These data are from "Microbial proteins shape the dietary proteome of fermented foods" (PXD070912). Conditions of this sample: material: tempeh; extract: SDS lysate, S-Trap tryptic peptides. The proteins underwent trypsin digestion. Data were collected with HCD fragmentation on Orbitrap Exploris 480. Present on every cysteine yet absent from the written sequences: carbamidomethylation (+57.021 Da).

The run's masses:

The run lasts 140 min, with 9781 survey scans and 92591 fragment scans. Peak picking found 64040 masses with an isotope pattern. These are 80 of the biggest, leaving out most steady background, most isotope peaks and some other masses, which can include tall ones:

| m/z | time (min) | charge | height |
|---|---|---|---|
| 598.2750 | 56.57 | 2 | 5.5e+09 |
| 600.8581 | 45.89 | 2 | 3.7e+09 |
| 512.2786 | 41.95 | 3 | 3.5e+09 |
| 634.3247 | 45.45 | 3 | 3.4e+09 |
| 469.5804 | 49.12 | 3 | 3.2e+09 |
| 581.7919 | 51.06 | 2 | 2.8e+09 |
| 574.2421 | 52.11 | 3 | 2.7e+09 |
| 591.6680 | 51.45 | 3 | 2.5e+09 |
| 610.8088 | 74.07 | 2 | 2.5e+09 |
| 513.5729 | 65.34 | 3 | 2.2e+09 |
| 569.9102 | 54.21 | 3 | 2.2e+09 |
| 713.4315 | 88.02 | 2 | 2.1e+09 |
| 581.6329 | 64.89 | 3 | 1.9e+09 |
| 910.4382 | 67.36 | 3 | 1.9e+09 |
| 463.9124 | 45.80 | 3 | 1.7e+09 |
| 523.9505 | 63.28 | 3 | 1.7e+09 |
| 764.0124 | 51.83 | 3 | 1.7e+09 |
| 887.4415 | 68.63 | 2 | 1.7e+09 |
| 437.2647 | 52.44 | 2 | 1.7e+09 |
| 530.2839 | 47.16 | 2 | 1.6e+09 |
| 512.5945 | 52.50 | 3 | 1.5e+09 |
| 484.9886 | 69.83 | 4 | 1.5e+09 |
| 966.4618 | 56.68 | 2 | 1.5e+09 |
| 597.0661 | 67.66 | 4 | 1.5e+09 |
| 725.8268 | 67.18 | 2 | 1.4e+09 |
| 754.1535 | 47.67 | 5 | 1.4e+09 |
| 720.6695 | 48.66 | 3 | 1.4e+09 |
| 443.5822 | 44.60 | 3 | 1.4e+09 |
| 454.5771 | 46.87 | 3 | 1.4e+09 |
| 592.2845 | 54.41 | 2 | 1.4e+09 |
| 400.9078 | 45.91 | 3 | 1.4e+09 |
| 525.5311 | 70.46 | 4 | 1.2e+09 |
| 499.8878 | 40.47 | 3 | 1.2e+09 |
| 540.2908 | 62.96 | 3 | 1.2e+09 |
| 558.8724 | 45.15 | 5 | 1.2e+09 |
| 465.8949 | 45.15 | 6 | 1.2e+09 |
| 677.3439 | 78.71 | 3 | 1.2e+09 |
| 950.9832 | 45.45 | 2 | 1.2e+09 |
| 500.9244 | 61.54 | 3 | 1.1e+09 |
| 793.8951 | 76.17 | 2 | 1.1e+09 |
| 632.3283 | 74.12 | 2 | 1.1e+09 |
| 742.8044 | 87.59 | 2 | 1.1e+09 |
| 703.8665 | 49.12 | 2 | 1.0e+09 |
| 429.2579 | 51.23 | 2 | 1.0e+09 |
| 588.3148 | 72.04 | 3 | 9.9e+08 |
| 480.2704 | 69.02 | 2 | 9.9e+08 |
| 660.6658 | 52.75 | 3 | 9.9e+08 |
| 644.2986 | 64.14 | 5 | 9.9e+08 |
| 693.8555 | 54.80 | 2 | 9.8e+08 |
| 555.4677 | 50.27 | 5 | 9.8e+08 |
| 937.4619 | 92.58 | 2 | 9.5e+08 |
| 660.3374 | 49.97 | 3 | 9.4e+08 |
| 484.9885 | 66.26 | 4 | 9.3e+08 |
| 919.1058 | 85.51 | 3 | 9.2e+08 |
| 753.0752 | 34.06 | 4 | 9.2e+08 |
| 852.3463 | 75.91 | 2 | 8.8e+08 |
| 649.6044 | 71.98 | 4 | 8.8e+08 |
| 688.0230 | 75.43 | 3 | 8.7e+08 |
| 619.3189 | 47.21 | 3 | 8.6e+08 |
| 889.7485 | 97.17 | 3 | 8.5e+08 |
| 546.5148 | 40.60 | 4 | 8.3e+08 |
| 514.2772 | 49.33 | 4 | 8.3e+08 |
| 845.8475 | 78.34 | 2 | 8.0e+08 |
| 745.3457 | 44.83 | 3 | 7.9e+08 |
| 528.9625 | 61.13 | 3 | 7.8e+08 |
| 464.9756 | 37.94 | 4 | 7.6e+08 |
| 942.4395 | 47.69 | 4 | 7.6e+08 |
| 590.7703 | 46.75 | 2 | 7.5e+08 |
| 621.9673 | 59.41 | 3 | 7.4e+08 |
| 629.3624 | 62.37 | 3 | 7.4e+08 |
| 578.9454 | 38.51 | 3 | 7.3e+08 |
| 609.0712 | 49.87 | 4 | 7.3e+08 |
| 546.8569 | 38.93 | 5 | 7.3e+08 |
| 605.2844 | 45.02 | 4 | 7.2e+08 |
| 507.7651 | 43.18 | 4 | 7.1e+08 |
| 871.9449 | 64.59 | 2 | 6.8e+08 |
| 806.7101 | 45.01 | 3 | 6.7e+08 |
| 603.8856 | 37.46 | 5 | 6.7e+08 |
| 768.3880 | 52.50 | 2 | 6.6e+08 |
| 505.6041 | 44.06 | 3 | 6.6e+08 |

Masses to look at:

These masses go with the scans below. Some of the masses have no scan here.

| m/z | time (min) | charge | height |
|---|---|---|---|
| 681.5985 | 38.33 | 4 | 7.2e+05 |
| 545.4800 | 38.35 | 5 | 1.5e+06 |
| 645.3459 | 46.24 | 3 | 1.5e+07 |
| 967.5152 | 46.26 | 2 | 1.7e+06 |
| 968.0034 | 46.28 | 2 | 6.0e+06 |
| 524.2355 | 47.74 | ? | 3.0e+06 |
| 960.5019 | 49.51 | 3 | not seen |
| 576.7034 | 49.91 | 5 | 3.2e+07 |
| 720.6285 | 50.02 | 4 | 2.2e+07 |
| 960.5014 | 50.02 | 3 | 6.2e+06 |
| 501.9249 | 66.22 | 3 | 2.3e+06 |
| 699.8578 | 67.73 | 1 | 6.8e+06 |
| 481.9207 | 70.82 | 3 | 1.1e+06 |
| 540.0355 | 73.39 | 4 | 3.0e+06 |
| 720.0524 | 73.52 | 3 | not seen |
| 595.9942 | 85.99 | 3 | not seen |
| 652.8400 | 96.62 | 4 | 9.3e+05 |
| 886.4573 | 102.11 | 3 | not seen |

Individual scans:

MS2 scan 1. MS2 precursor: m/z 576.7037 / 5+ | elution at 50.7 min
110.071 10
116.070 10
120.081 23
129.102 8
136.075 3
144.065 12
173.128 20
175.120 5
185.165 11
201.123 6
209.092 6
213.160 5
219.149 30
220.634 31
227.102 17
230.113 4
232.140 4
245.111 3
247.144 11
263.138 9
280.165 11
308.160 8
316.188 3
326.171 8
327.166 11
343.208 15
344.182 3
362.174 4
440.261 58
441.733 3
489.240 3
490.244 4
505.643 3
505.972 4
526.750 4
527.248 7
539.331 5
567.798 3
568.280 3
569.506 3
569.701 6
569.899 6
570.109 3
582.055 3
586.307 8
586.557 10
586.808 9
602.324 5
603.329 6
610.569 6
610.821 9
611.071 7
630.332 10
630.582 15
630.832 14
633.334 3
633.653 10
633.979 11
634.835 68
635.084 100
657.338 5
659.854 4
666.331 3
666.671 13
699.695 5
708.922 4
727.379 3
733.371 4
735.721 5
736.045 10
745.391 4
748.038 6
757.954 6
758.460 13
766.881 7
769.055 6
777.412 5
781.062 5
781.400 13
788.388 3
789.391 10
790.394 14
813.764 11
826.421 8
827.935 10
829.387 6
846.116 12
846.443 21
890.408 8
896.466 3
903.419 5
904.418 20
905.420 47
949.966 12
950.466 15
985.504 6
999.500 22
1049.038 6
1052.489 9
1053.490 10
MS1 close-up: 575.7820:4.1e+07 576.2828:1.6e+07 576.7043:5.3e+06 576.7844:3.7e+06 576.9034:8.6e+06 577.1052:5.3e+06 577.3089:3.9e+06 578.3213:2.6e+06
What it could be:
1. [Acetyl]-TTVPPHSVQVHTTTHRYEAGVVPPAR	confident
Explained peaks: y1 (175.120) | y3 (343.208) | y4 (440.261) | y4 2+ (220.634) | y5 (539.331) | y14 2+ (777.412) | y15 2+ (827.935) | y16 2+ (896.466) | y20 3+ (735.721) | y21 3+ (781.400) | y22 3+ (813.764) | y23 3+ (846.116) | b1 (144.065) | b2 (245.111) | b3 (344.182) | b20 3+ (748.038) | b21 3+ (781.062) | b2-H2O (227.102) | b3-H2O (326.171) | b6-H2O (657.338) | a1 (116.070) | a3 (316.188) | H immonium (110.071) | Y immonium (136.075) | y23 3+ isotope (846.443)
Likely co-fragmented peptide: VFDGELQEGR (2+), giving y2 (232.140) | b2 (247.144) | y4 (489.240) | y5 (602.324) | y7 (788.388) | y8 (903.419)

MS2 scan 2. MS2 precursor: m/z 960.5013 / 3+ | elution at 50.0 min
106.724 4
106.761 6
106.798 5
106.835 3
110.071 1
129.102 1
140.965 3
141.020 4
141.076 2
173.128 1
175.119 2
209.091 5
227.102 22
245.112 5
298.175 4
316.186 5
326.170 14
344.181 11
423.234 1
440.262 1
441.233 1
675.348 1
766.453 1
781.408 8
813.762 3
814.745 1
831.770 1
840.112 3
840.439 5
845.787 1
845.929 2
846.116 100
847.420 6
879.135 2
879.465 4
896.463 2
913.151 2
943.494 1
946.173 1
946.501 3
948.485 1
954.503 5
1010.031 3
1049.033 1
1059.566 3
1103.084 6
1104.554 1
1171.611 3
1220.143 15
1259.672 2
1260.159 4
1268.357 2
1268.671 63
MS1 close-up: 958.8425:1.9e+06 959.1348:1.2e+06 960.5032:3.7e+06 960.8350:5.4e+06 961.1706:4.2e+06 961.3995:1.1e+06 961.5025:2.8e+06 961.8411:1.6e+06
Same neutral mass as scan 1, in a different charge state. The peaks in common include that scan's b2, b3, y1, y4, y16 2+ and y23 3+.
What it could be:
1. [Acetyl]-TTVPPHSVQVHTTTHRYEAGVVPPAR	fairly confident
Explained peaks: y1 (175.119) | y4 (440.262) | y8 (766.453) | y16 2+ (896.463) | y18 2+ (1010.031) | y19 2+ (1059.566) | y20 2+ (1103.084) | y21 2+ (1171.611) | y22 2+ (1220.143) | y23 2+ (1268.671) | y23 3+ (846.116) | y24 3+ (879.135) | b2 (245.112) | b3 (344.181) | b4 (441.233) | b6 (675.348) | y4-NH3 (423.234) | y23-H2O 2+ (1259.672) | b2-H2O (227.102) | b3-H2O (326.170) | b23-H2O 2+ (1260.159) | a3 (316.186) | parent-H2O 3+ (954.503) | internal TVP (298.175) | H immonium (110.071) | y24 3+ isotope (879.465)

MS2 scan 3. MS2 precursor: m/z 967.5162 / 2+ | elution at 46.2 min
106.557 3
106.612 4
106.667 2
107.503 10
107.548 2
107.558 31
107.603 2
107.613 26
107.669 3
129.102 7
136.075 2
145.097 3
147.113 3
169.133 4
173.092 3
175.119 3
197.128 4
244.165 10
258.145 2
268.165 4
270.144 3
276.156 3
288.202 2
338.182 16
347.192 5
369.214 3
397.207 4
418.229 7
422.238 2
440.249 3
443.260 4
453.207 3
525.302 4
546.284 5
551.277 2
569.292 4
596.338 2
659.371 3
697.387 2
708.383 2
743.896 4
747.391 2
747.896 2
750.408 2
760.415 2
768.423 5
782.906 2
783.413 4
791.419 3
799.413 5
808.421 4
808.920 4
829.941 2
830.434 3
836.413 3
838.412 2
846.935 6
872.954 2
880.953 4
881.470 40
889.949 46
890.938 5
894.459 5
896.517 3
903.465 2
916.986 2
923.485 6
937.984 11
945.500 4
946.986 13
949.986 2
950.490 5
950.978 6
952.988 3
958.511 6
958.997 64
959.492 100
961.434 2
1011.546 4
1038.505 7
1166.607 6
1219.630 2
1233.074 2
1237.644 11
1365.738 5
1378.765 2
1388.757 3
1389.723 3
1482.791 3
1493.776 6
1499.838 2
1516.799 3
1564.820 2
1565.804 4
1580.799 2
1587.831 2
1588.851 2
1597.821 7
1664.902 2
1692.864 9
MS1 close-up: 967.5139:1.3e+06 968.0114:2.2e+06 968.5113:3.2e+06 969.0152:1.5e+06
What it could be:
1. TAPVAEKAKDYTLQAAEK	confident
Explained peaks: y1 (147.113) | y2 (276.156) | y3 (347.192) | y4 (418.229) | y5 (546.284) | y6 (659.371) | y7 (760.415) | y8 (923.485) | y9 (1038.505) | y10 (1166.607) | y11 (1237.644) | y12 (1365.738) | y13 2+ (747.896) | y14 (1565.804) | y14 2+ (783.413) | y15 (1664.902) | y16 2+ (881.470) | y17 2+ (916.986) | b2 (173.092) | b3 (270.144) | b4 (369.214) | b5 (440.249) | b6 (569.292) | b7 (697.387) | b8 (768.423) | b9 (896.517) | b10 (1011.546) | b13 (1388.757) | b14 (1516.799) | b15 (1587.831) | b16 2+ (829.941) | b17 2+ (894.459) | y1-H2O (129.102) | y2-H2O (258.145) | y11-H2O (1219.630) | y16-NH3 2+ (872.954) | b5-H2O (422.238) | b6-H2O (551.277) | b8-H2O (750.408) | a2 (145.097) | parent-H2O 2+ (958.511) | parent-NH3 2+ (958.997) | internal APV (268.165) | internal PVAE (397.207) | internal KAKD (443.260) | internal PVAEK (525.302) | internal PVAEKA (596.338) | Y immonium (136.075) | parent-NH3 2+ isotope (959.492)

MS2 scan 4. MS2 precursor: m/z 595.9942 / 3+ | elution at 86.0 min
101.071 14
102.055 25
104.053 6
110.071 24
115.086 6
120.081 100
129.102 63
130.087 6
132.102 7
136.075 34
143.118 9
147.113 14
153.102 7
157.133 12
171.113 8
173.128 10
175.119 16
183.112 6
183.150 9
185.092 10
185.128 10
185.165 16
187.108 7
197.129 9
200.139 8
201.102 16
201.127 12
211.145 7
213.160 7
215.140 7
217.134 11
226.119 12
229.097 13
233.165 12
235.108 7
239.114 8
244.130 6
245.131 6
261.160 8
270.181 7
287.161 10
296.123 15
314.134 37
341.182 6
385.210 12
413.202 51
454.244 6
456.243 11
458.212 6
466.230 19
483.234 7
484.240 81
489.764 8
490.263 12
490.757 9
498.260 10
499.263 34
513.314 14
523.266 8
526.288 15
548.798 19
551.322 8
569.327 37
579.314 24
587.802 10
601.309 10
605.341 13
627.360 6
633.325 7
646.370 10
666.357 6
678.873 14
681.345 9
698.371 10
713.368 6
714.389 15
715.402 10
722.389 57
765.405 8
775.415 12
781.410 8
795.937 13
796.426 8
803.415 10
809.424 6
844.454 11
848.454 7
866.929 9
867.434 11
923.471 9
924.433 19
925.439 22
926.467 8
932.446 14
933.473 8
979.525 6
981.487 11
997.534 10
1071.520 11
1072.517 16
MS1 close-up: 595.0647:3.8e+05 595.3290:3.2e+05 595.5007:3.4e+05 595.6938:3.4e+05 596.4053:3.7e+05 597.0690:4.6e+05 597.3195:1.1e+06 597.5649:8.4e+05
What it could be:
1. KDPVTNRWVIFSPAR	leaning
Explained peaks: y1 (175.119) | b2 (244.130) | b3 (341.182) | b8 2+ (499.263) | b9 2+ (548.798) | b10 2+ (605.341) | b11 2+ (678.873) | b12 2+ (722.389) | b2-H2O (226.119) | b8-H2O 2+ (490.263) | b8-NH3 2+ (490.757) | internal DPVT (413.202) | F immonium (120.081)

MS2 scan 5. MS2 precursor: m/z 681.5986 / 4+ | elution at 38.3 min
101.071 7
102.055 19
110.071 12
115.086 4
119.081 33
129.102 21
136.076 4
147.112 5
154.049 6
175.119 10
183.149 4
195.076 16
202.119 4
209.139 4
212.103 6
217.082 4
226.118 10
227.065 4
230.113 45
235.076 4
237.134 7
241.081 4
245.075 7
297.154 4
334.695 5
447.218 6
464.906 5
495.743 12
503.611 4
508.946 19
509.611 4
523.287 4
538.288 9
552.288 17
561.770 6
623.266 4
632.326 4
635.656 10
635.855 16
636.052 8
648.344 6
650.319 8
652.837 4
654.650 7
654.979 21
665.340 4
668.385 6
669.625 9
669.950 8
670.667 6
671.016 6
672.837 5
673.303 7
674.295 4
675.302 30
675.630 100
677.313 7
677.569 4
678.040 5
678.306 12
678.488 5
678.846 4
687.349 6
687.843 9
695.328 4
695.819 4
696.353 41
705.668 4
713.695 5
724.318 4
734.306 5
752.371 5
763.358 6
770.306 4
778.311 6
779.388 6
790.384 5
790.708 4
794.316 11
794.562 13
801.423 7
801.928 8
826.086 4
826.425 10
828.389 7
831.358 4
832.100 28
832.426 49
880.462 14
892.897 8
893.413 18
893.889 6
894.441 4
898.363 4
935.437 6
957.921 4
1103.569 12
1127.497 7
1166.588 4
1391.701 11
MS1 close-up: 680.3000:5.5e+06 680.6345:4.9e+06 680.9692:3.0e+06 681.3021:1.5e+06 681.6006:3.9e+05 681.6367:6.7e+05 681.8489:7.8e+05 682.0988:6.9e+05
What it could be:
1. TQPGKEHVMNPLPQATNPDHKAANK	fairly confident
Explained peaks: y1 (147.112) | y4 2+ (202.119) | y6 (668.385) | y6 2+ (334.695) | y8 (880.462) | y11 (1166.588) | y13 (1391.701) | y13 2+ (696.353) | y15 2+ (801.423) | b2 (230.113) | b10 2+ (561.770) | b14 2+ (779.388) | y1-H2O (129.102) | y13-H2O 2+ (687.349) | y13-NH3 2+ (687.843) | b2-H2O (212.103) | b9-H2O 2+ (495.743) | internal PQA (297.154) | internal PGKEHV (648.344) | Q immonium (101.071) | E immonium (102.055) | H immonium (110.071) | y15 2+ isotope (801.928)

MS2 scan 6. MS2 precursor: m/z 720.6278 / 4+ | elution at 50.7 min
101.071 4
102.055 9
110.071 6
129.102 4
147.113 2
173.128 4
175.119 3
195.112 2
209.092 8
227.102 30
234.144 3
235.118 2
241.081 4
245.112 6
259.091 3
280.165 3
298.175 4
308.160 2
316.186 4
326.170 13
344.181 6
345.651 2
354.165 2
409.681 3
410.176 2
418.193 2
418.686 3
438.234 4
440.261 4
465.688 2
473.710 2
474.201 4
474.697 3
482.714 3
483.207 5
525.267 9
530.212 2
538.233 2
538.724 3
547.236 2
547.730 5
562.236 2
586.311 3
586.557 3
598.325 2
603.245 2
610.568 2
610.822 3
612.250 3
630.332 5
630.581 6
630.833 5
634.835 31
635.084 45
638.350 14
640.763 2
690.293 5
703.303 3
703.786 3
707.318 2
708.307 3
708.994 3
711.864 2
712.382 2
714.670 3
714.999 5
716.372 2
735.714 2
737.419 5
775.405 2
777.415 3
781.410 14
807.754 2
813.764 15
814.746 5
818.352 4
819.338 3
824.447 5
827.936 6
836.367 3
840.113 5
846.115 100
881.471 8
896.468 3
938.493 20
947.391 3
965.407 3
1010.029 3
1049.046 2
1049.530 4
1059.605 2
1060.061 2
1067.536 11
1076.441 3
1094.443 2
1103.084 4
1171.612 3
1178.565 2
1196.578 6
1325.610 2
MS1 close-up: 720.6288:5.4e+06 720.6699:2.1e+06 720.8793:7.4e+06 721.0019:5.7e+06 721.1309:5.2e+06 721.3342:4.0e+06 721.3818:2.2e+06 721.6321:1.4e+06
The same neutral mass as scan 2, at another charge. Recurring here: that scan's b3, y1, y4, y16 2+, y18 2+, y20 2+, y21 2+ and y23 3+.
What it could be:
1. [Acetyl]-TTVPPHSVQVHTTTHRYEAGVVPPAR	fairly confident
Explained peaks: y1 (175.119) | y4 (440.261) | y14 2+ (777.415) | y15 2+ (827.936) | y16 2+ (896.468) | y18 2+ (1010.029) | y20 2+ (1103.084) | y20 3+ (735.714) | y21 2+ (1171.612) | y21 3+ (781.410) | y22 3+ (813.764) | y23 3+ (846.115) | y23 4+ (634.835) | b2 (245.112) | b3 (344.181) | b2-H2O (227.102) | b3-H2O (326.170) | a3 (316.186) | parent-NH3 4+ (716.372) | internal TVP-H2O (280.165) | internal TVP (298.175) | Q immonium (101.071) | E immonium (102.055) | H immonium (110.071) | y23 4+ isotope (635.084)
Likely co-fragmented peptide: QGQHQQQEEEGGSVLSGFSK (3+), giving y1 (147.113) | y2 (234.144) | y4 (438.234) | y5 (525.267) | y6 (638.350) | b6 (707.318) | y7 (737.419) | y8 (824.447) | y9 (881.471) | y10 (938.493) | y11 (1067.536) | y12 (1196.578)

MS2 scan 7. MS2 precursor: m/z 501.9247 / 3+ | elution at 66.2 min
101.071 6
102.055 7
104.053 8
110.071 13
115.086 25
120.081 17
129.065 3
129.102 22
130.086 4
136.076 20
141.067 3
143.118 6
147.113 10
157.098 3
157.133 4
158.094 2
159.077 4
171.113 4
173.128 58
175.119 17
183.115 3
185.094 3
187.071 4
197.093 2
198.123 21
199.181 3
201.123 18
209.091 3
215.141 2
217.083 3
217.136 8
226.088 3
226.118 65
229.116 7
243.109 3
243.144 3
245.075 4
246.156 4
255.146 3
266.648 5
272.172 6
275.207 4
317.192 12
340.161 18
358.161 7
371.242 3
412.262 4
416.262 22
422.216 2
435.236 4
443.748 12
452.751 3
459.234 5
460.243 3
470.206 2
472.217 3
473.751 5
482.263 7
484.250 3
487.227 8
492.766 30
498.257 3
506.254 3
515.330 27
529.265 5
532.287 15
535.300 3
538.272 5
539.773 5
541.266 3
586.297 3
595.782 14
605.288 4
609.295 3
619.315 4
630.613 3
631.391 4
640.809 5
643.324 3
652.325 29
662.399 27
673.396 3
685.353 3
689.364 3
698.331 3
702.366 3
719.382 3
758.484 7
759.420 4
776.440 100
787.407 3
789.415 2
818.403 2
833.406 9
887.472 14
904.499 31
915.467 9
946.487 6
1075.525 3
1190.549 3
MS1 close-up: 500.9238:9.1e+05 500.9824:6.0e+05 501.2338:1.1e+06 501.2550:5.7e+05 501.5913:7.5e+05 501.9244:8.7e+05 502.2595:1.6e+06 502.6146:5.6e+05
What it could be:
1. SLLDELCNFHKK	confident
Explained peaks: y1 (147.113) | y2 (275.207) | y3 (412.262) | y6 (833.406) | y7 (946.487) | y7 2+ (473.751) | y8 (1075.525) | y8 2+ (538.272) | y9 (1190.549) | y9 2+ (595.782) | y10 2+ (652.325) | b2 (201.123) | y1-H2O (129.102) | y1-NH3 (130.086) | y3-NH3 2+ (198.123) | y8-H2O 2+ (529.265) | y10-H2O 2+ (643.324) | b2-H2O (183.115) | a2 (173.128) | internal LDE (358.161) | E immonium (102.055) | H immonium (110.071) | F immonium (120.081)
Likely co-fragmented peptide: NGLHLPSYSPYPR (3+), giving y1 (175.119) | y2 (272.172) | b4 (422.216) | y3 (435.236) | y4 (532.287) | b5 (535.300) | y5 (619.315) | b7 (719.382)

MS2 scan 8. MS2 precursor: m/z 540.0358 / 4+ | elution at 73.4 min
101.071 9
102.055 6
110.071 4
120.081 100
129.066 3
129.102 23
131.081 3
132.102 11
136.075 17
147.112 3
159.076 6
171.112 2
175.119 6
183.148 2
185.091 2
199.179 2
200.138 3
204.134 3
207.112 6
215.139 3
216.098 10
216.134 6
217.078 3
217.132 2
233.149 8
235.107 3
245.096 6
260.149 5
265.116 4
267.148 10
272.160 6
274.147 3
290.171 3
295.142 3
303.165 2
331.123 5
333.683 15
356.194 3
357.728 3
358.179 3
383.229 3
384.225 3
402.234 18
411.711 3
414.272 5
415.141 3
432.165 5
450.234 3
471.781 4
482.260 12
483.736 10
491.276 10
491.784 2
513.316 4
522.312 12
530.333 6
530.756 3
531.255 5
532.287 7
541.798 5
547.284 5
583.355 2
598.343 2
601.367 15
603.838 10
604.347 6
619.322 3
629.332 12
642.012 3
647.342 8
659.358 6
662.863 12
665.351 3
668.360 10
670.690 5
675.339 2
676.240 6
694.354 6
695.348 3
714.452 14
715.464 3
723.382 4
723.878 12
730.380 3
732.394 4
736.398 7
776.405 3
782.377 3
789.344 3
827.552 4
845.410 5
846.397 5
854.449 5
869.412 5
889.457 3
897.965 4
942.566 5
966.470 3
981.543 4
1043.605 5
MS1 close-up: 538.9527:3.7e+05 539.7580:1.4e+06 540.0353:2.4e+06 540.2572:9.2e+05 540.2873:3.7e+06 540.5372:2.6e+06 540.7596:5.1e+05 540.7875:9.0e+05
What it could be:
1. FSKSPFQEYTDLLAKPTGK	confident
Explained peaks: y1 (147.112) | y2 (204.134) | y4 (402.234) | y5 (530.333) | y6 (601.367) | y7 (714.452) | y7 2+ (357.728) | y8 2+ (414.272) | y9 (942.566) | y9 2+ (471.781) | y10 (1043.605) | y10 2+ (522.312) | y11 2+ (603.838) | y12 2+ (668.360) | y13 2+ (732.394) | y15 2+ (854.449) | y16 2+ (897.965) | y18 3+ (670.690) | b2 (235.107) | b4 (450.234) | b5 (547.284) | b5 2+ (274.147) | b6 (694.354) | b7 2+ (411.711) | y1-H2O (129.102) | y4-H2O (384.225) | y6-H2O (583.355) | y12-H2O 2+ (659.358) | y13-H2O 2+ (723.382) | y13-NH3 2+ (723.878) | y16-NH3 2+ (889.457) | a2 (207.112) | internal TG-CO (131.081) | internal TG (159.076) | internal SP (185.091) | internal AK (200.138) | internal SK (216.134) | internal YT (265.116) | internal SKS (303.165) | Q immonium (101.071) | E immonium (102.055) | F immonium (120.081) | Y immonium (136.075)

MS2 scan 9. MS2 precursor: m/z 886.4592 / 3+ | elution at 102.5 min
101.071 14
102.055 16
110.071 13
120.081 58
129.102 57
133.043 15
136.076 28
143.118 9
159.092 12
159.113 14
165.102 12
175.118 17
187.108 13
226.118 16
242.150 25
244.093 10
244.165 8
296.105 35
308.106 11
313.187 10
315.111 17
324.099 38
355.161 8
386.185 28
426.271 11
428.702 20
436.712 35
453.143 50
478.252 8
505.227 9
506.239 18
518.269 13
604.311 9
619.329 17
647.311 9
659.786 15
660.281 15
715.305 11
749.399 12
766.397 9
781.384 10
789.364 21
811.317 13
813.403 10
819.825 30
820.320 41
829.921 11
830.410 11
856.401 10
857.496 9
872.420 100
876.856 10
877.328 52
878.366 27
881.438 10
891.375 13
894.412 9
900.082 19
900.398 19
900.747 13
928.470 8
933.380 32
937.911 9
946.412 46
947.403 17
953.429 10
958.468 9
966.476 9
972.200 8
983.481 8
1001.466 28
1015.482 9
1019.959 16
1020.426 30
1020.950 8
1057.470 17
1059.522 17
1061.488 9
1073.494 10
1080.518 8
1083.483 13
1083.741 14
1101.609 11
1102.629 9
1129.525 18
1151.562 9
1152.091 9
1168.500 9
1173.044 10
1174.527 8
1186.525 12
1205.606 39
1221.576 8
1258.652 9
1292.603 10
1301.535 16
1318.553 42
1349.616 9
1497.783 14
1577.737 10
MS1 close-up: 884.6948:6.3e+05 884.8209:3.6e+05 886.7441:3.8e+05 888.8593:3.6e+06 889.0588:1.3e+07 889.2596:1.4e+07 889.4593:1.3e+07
What it could be:
1. GALIAIFDSGVDPAADGLQITSDGKPK with an M+1 precursor	tentative
Explained peaks: y2 (244.165) | y12 (1258.652) | y15 (1497.783) | y15 2+ (749.399) | y19 2+ (928.470) | y21 2+ (1059.522) | b3 (242.150) | b5 (426.271) | y1-H2O (129.102) | a2 (101.071) | F immonium (120.081)

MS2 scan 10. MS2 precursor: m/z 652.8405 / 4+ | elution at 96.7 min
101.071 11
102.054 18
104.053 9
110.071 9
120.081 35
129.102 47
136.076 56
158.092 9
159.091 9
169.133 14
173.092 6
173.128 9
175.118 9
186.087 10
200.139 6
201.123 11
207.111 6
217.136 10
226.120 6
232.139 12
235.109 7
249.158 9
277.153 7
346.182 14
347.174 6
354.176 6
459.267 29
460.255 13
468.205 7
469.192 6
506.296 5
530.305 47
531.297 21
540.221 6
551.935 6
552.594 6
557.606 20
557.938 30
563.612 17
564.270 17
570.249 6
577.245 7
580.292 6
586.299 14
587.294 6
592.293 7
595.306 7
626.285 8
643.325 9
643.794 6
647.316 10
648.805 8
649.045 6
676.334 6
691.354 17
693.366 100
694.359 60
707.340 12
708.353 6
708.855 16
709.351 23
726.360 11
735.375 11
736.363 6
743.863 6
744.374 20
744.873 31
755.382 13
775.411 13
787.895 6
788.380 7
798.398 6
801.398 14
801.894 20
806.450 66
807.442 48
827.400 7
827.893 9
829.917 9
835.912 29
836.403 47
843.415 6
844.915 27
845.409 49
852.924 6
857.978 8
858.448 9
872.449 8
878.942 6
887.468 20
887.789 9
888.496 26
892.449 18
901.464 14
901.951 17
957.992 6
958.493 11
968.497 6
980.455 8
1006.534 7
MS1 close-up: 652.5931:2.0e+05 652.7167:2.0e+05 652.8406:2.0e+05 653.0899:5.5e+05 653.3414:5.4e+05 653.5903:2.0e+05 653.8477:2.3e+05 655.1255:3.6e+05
What it could be:
1. KNAMFVPHYTLN[Deamidated]ANSIIYALNGR	tentative
2. KNAMFVPHYTLNAN[Deamidated]SIIYALNGR	doubtful
3. KNAMFVPHYTLNANSIIYALNGR with an M+1 precursor	doubtful
Explained peaks, assuming the first: y1 (175.118) | y2 (232.139) | y3 (346.182) | y4 (459.267) | y5 (530.305) | y6 (693.366) | y7 (806.450) | b5 (592.293) | b6 (691.354) | b10 2+ (595.306) | b12 2+ (709.351) | b13 2+ (744.873) | b14 2+ (801.894) | b15 2+ (845.409) | b16 2+ (901.951) | b17 2+ (958.493) | y1-NH3 (158.092) | y6-NH3 (676.334) | b2-NH3 (226.120) | b10-H2O 2+ (586.299) | b11-NH3 2+ (643.325) | b13-NH3 2+ (736.363) | b15-H2O 2+ (836.403) | internal SI-CO (173.128) | internal NA (186.087) | internal SI (201.123) | internal YA-CO (207.111) | internal YA (235.109) | internal IY-CO (249.158) | internal IY (277.153) | M immonium (104.053) | H immonium (110.071) | F immonium (120.081) | Y immonium (136.076)

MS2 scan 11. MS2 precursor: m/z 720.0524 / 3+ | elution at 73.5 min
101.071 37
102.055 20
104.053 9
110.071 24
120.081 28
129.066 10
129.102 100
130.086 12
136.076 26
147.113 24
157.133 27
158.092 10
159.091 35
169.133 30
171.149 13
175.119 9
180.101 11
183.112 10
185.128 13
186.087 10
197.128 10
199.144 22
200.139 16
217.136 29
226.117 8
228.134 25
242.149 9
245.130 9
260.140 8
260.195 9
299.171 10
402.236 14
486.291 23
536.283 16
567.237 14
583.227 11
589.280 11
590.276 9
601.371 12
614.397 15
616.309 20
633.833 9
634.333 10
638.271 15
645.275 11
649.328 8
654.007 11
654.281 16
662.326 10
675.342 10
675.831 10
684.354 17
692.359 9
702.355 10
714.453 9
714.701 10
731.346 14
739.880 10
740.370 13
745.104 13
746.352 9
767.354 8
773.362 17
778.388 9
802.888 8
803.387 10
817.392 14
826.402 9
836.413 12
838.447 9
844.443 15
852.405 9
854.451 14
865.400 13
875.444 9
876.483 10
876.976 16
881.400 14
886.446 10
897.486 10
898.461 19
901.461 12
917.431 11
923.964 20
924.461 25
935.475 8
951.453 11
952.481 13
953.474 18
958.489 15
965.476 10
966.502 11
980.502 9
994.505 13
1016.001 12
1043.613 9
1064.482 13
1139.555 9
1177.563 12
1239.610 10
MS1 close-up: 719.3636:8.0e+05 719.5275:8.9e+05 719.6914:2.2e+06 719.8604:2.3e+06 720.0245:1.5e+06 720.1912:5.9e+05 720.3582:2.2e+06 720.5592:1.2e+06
What it could be:
1. FSKSPFQEYTDLLAKPTGK with an M+1 precursor	fairly confident
Explained peaks: y1 (147.113) | y4 (402.236) | y6 (601.371) | y7 (714.453) | y10 (1043.613) | y15 2+ (854.451) | b8 (951.453) | y1-H2O (129.102) | y1-NH3 (130.086) | Q immonium (101.071) | E immonium (102.055) | F immonium (120.081) | Y immonium (136.076)

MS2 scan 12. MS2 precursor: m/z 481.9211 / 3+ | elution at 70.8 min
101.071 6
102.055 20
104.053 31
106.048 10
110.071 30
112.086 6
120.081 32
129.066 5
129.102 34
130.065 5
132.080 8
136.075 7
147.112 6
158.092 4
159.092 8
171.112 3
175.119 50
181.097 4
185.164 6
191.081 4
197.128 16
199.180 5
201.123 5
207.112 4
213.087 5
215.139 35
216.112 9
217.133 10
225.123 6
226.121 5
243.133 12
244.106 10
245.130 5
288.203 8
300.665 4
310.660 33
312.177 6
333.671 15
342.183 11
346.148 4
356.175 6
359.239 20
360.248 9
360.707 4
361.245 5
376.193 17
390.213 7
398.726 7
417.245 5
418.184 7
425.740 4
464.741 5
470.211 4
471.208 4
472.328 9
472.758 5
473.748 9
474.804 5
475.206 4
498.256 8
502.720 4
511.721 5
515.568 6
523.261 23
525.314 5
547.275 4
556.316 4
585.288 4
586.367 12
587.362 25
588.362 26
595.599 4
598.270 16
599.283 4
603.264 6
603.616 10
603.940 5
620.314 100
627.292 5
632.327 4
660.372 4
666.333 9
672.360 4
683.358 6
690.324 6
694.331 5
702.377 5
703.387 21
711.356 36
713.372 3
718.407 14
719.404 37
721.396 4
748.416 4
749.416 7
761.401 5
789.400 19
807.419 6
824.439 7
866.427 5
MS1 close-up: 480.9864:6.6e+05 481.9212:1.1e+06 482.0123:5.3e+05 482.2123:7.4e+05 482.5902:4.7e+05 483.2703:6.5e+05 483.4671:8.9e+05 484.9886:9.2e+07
What it could be:
1. GQHFQLLPFGSGR	confident
Explained peaks: y1 (175.119) | y4 (376.193) | y5 (523.261) | y6 (620.314) | y6 2+ (310.660) | b4 (470.211) | b5 (598.270) | b6 (711.356) | b7 (824.439) | b6-NH3 (694.331) | b7-NH3 (807.419) | a2 (158.092) | a6 (683.358) | Q immonium (101.071) | H immonium (110.071) | R-NH3 immonium (112.086) | F immonium (120.081)

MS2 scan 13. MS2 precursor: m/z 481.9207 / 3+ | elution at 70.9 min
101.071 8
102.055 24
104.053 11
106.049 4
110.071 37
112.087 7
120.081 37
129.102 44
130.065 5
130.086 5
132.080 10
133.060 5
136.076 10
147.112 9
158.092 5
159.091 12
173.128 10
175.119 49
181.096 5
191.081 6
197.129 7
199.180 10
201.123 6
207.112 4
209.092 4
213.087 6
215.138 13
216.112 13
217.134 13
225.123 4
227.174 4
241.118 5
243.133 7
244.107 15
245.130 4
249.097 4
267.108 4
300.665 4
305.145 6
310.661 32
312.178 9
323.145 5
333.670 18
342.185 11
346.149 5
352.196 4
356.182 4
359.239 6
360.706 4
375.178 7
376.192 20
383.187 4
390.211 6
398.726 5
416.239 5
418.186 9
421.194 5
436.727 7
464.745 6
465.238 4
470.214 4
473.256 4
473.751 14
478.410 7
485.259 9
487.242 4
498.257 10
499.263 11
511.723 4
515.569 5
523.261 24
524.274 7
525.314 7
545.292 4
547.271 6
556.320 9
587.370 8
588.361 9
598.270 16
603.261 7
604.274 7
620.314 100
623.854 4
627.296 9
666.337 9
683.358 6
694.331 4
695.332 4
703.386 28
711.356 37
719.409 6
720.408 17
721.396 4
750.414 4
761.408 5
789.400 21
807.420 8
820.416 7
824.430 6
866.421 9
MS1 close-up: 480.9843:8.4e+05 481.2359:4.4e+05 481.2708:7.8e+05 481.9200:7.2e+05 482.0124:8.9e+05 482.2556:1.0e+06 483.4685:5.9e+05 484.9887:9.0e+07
The same precursor as scan 12 and at about the same time. Shared peaks include scan 12's b4, b5, b6, y1, y4, y5, y6 and y6 2+.
What it could be:
1. GQHFQLLPFGSGR	confident
Explained peaks: y1 (175.119) | y4 (376.192) | y5 (523.261) | y6 (620.314) | y6 2+ (310.661) | b3 (323.145) | b4 (470.214) | b5 (598.270) | b6 (711.356) | b6 2+ (356.182) | b6-NH3 (694.331) | b7-NH3 (807.420) | a2 (158.092) | a6 (683.358) | Q immonium (101.071) | H immonium (110.071) | R-NH3 immonium (112.087) | F immonium (120.081)

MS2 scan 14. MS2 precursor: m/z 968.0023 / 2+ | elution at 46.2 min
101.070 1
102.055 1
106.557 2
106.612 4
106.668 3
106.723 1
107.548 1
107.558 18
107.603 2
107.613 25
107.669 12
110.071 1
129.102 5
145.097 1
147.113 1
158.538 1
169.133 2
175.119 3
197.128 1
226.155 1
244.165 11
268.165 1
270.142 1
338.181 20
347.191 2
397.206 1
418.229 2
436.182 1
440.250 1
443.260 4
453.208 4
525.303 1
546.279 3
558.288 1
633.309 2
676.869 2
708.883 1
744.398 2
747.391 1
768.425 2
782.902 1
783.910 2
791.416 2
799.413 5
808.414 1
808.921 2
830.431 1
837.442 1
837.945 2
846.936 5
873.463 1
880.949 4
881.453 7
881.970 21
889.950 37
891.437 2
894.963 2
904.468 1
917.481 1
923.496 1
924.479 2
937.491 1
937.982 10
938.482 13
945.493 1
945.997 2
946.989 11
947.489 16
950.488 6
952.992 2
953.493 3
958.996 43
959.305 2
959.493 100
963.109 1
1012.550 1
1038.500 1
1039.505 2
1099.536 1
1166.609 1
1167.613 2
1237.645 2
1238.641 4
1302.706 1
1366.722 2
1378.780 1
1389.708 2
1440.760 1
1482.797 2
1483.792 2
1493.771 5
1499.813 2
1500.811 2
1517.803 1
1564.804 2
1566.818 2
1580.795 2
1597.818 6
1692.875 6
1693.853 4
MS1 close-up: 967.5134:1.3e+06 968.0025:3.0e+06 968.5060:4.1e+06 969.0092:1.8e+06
What it could be:
1. TAPVAEKAKDYTLQ[Deamidated]AAEK	tentative
Explained peaks: y1 (147.113) | y3 (347.191) | y4 (418.229) | y8 (924.479) | y9 (1039.505) | y11 (1238.641) | y12 (1366.722) | y14 (1566.818) | y14 2+ (783.910) | y16 2+ (881.970) | y17 2+ (917.481) | b3 (270.142) | b5 (440.250) | b8 (768.425) | b14 (1517.803) | b16 2+ (830.431) | b17 2+ (894.963) | y1-H2O (129.102) | y16-NH3 2+ (873.463) | a2 (145.097) | parent-H2O 2+ (958.996) | parent-NH3 2+ (959.493) | internal APV (268.165) | internal PVAE (397.206) | internal KAKD (443.260) | internal PVAEK (525.303) | E immonium (102.055)

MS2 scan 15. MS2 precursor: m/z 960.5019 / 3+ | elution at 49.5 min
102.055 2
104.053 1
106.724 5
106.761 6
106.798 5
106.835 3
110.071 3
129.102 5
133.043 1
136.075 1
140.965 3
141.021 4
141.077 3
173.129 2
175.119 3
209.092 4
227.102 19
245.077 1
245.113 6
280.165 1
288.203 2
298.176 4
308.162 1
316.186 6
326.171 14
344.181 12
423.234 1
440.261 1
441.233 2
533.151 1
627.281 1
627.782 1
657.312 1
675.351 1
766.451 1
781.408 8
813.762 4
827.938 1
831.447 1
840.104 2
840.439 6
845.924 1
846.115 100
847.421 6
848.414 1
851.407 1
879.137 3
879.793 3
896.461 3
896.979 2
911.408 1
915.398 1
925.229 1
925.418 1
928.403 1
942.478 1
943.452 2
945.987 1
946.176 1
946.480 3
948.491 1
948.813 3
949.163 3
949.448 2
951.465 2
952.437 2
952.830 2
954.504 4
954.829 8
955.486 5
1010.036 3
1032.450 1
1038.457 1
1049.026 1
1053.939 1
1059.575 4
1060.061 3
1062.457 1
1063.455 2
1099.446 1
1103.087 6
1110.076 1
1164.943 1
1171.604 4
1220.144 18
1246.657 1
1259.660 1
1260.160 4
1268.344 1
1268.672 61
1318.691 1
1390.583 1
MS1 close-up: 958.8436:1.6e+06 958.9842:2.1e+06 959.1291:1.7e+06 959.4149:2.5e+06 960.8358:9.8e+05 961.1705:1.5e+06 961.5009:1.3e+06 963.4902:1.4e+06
The same neutral mass as scan 1, at another charge. Shared peaks include that scan's b2, b3, y1, y4, y15 2+, y16 2+ and y23 3+.
What it could be:
1. [Acetyl]-TTVPPHSVQVHTTTHRYEAGVVPPAR	confident
Explained peaks: y1 (175.119) | y4 (440.261) | y8 (766.451) | y15 2+ (827.938) | y16 2+ (896.461) | y17 2+ (945.987) | y18 2+ (1010.036) | y19 2+ (1059.575) | y20 2+ (1103.087) | y21 2+ (1171.604) | y22 2+ (1220.144) | y23 2+ (1268.672) | y23 3+ (846.115) | y24 3+ (879.137) | b2 (245.113) | b3 (344.181) | b4 (441.233) | b6 (675.351) | y4-NH3 (423.234) | y23-H2O 2+ (1259.660) | b2-H2O (227.102) | b3-H2O (326.171) | b18-NH3 2+ (1049.026) | b23-H2O 2+ (1260.160) | a3 (316.186) | parent-H2O 3+ (954.504) | parent-NH3 3+ (954.829) | internal TVP-H2O (280.165) | internal TVP (298.176) | E immonium (102.055) | H immonium (110.071) | Y immonium (136.075)

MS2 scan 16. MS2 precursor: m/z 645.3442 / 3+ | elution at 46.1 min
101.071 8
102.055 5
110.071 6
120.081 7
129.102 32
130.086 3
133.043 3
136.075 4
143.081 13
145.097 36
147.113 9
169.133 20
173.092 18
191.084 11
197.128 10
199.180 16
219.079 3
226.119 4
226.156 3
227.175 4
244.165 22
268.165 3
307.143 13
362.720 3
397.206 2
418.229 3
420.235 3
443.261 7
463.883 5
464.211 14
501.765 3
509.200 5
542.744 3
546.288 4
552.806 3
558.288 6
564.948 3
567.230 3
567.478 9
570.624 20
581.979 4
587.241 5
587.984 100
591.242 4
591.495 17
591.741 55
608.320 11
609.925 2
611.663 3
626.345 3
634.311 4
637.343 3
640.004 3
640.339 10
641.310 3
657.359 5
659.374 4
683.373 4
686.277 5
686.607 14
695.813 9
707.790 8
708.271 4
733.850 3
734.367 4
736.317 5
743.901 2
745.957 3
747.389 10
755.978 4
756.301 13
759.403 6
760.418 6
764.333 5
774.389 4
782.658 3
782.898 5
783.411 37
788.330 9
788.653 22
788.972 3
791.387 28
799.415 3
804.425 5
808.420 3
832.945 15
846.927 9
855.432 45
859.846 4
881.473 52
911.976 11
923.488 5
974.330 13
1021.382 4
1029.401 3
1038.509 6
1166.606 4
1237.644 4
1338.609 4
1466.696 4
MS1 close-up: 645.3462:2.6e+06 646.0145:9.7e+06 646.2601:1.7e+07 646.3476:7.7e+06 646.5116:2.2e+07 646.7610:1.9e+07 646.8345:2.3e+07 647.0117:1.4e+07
The same neutral mass as scan 3, in a different charge state and at about the same time. Recurring here: scan 3's y6, y7, y8, y9, y10, y11, y14 2+ and y16 2+.
What it could be:
1. TAPVAEKAKDYTLQAAEK	confident
Explained peaks: y1 (147.113) | y4 (418.229) | y5 (546.288) | y6 (659.374) | y7 (760.418) | y8 (923.488) | y9 (1038.509) | y10 (1166.606) | y11 (1237.644) | y12 2+ (683.373) | y14 2+ (783.411) | y15 2+ (832.945) | y16 2+ (881.473) | y16 3+ (587.984) | y17 3+ (611.663) | b2 (173.092) | y1-H2O (129.102) | y1-NH3 (130.086) | a2 (145.097) | internal APV (268.165) | internal PVAE (397.206) | Q immonium (101.071) | E immonium (102.055) | Y immonium (136.075)
Likely co-fragmented peptide: LLKNQRESYFVDAQPK (3+), giving b2 (227.175) | y2 (244.165) | y4 (443.261) | y5 (558.288) | y6 (657.359) | y7 (804.425)

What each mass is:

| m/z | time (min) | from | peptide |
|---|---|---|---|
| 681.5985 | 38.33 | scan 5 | TQPGKEHVMNPLPQATNPDHKAANK |
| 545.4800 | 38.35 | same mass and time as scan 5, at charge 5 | TQPGKEHVMNPLPQATNPDHKAANK |
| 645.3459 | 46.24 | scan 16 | TAPVAEKAKDYTLQAAEK |
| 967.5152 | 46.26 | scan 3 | TAPVAEKAKDYTLQAAEK |
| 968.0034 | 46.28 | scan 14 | TAPVAEKAKDYTLQ[Deamidated]AAEK (only a guess) |
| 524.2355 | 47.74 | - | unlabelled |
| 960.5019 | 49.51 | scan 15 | [Acetyl]-TTVPPHSVQVHTTTHRYEAGVVPPAR |
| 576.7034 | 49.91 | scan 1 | [Acetyl]-TTVPPHSVQVHTTTHRYEAGVVPPAR |
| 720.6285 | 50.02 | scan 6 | [Acetyl]-TTVPPHSVQVHTTTHRYEAGVVPPAR |
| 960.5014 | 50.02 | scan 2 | [Acetyl]-TTVPPHSVQVHTTTHRYEAGVVPPAR |
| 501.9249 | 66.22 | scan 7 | SLLDELCNFHKK |
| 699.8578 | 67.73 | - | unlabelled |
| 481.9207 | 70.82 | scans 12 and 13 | GQHFQLLPFGSGR |
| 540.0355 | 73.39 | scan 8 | FSKSPFQEYTDLLAKPTGK |
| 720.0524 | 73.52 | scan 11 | FSKSPFQEYTDLLAKPTGK with an M+1 precursor |
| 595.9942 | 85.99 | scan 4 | KDPVTNRWVIFSPAR (uncertain) |
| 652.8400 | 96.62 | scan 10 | KNAMFVPHYTLN[Deamidated]ANSIIYALNGR (modification uncertain) |
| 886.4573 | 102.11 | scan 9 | GALIAIFDSGVDPAADGLQITSDGKPK with an M+1 precursor (uncertain) |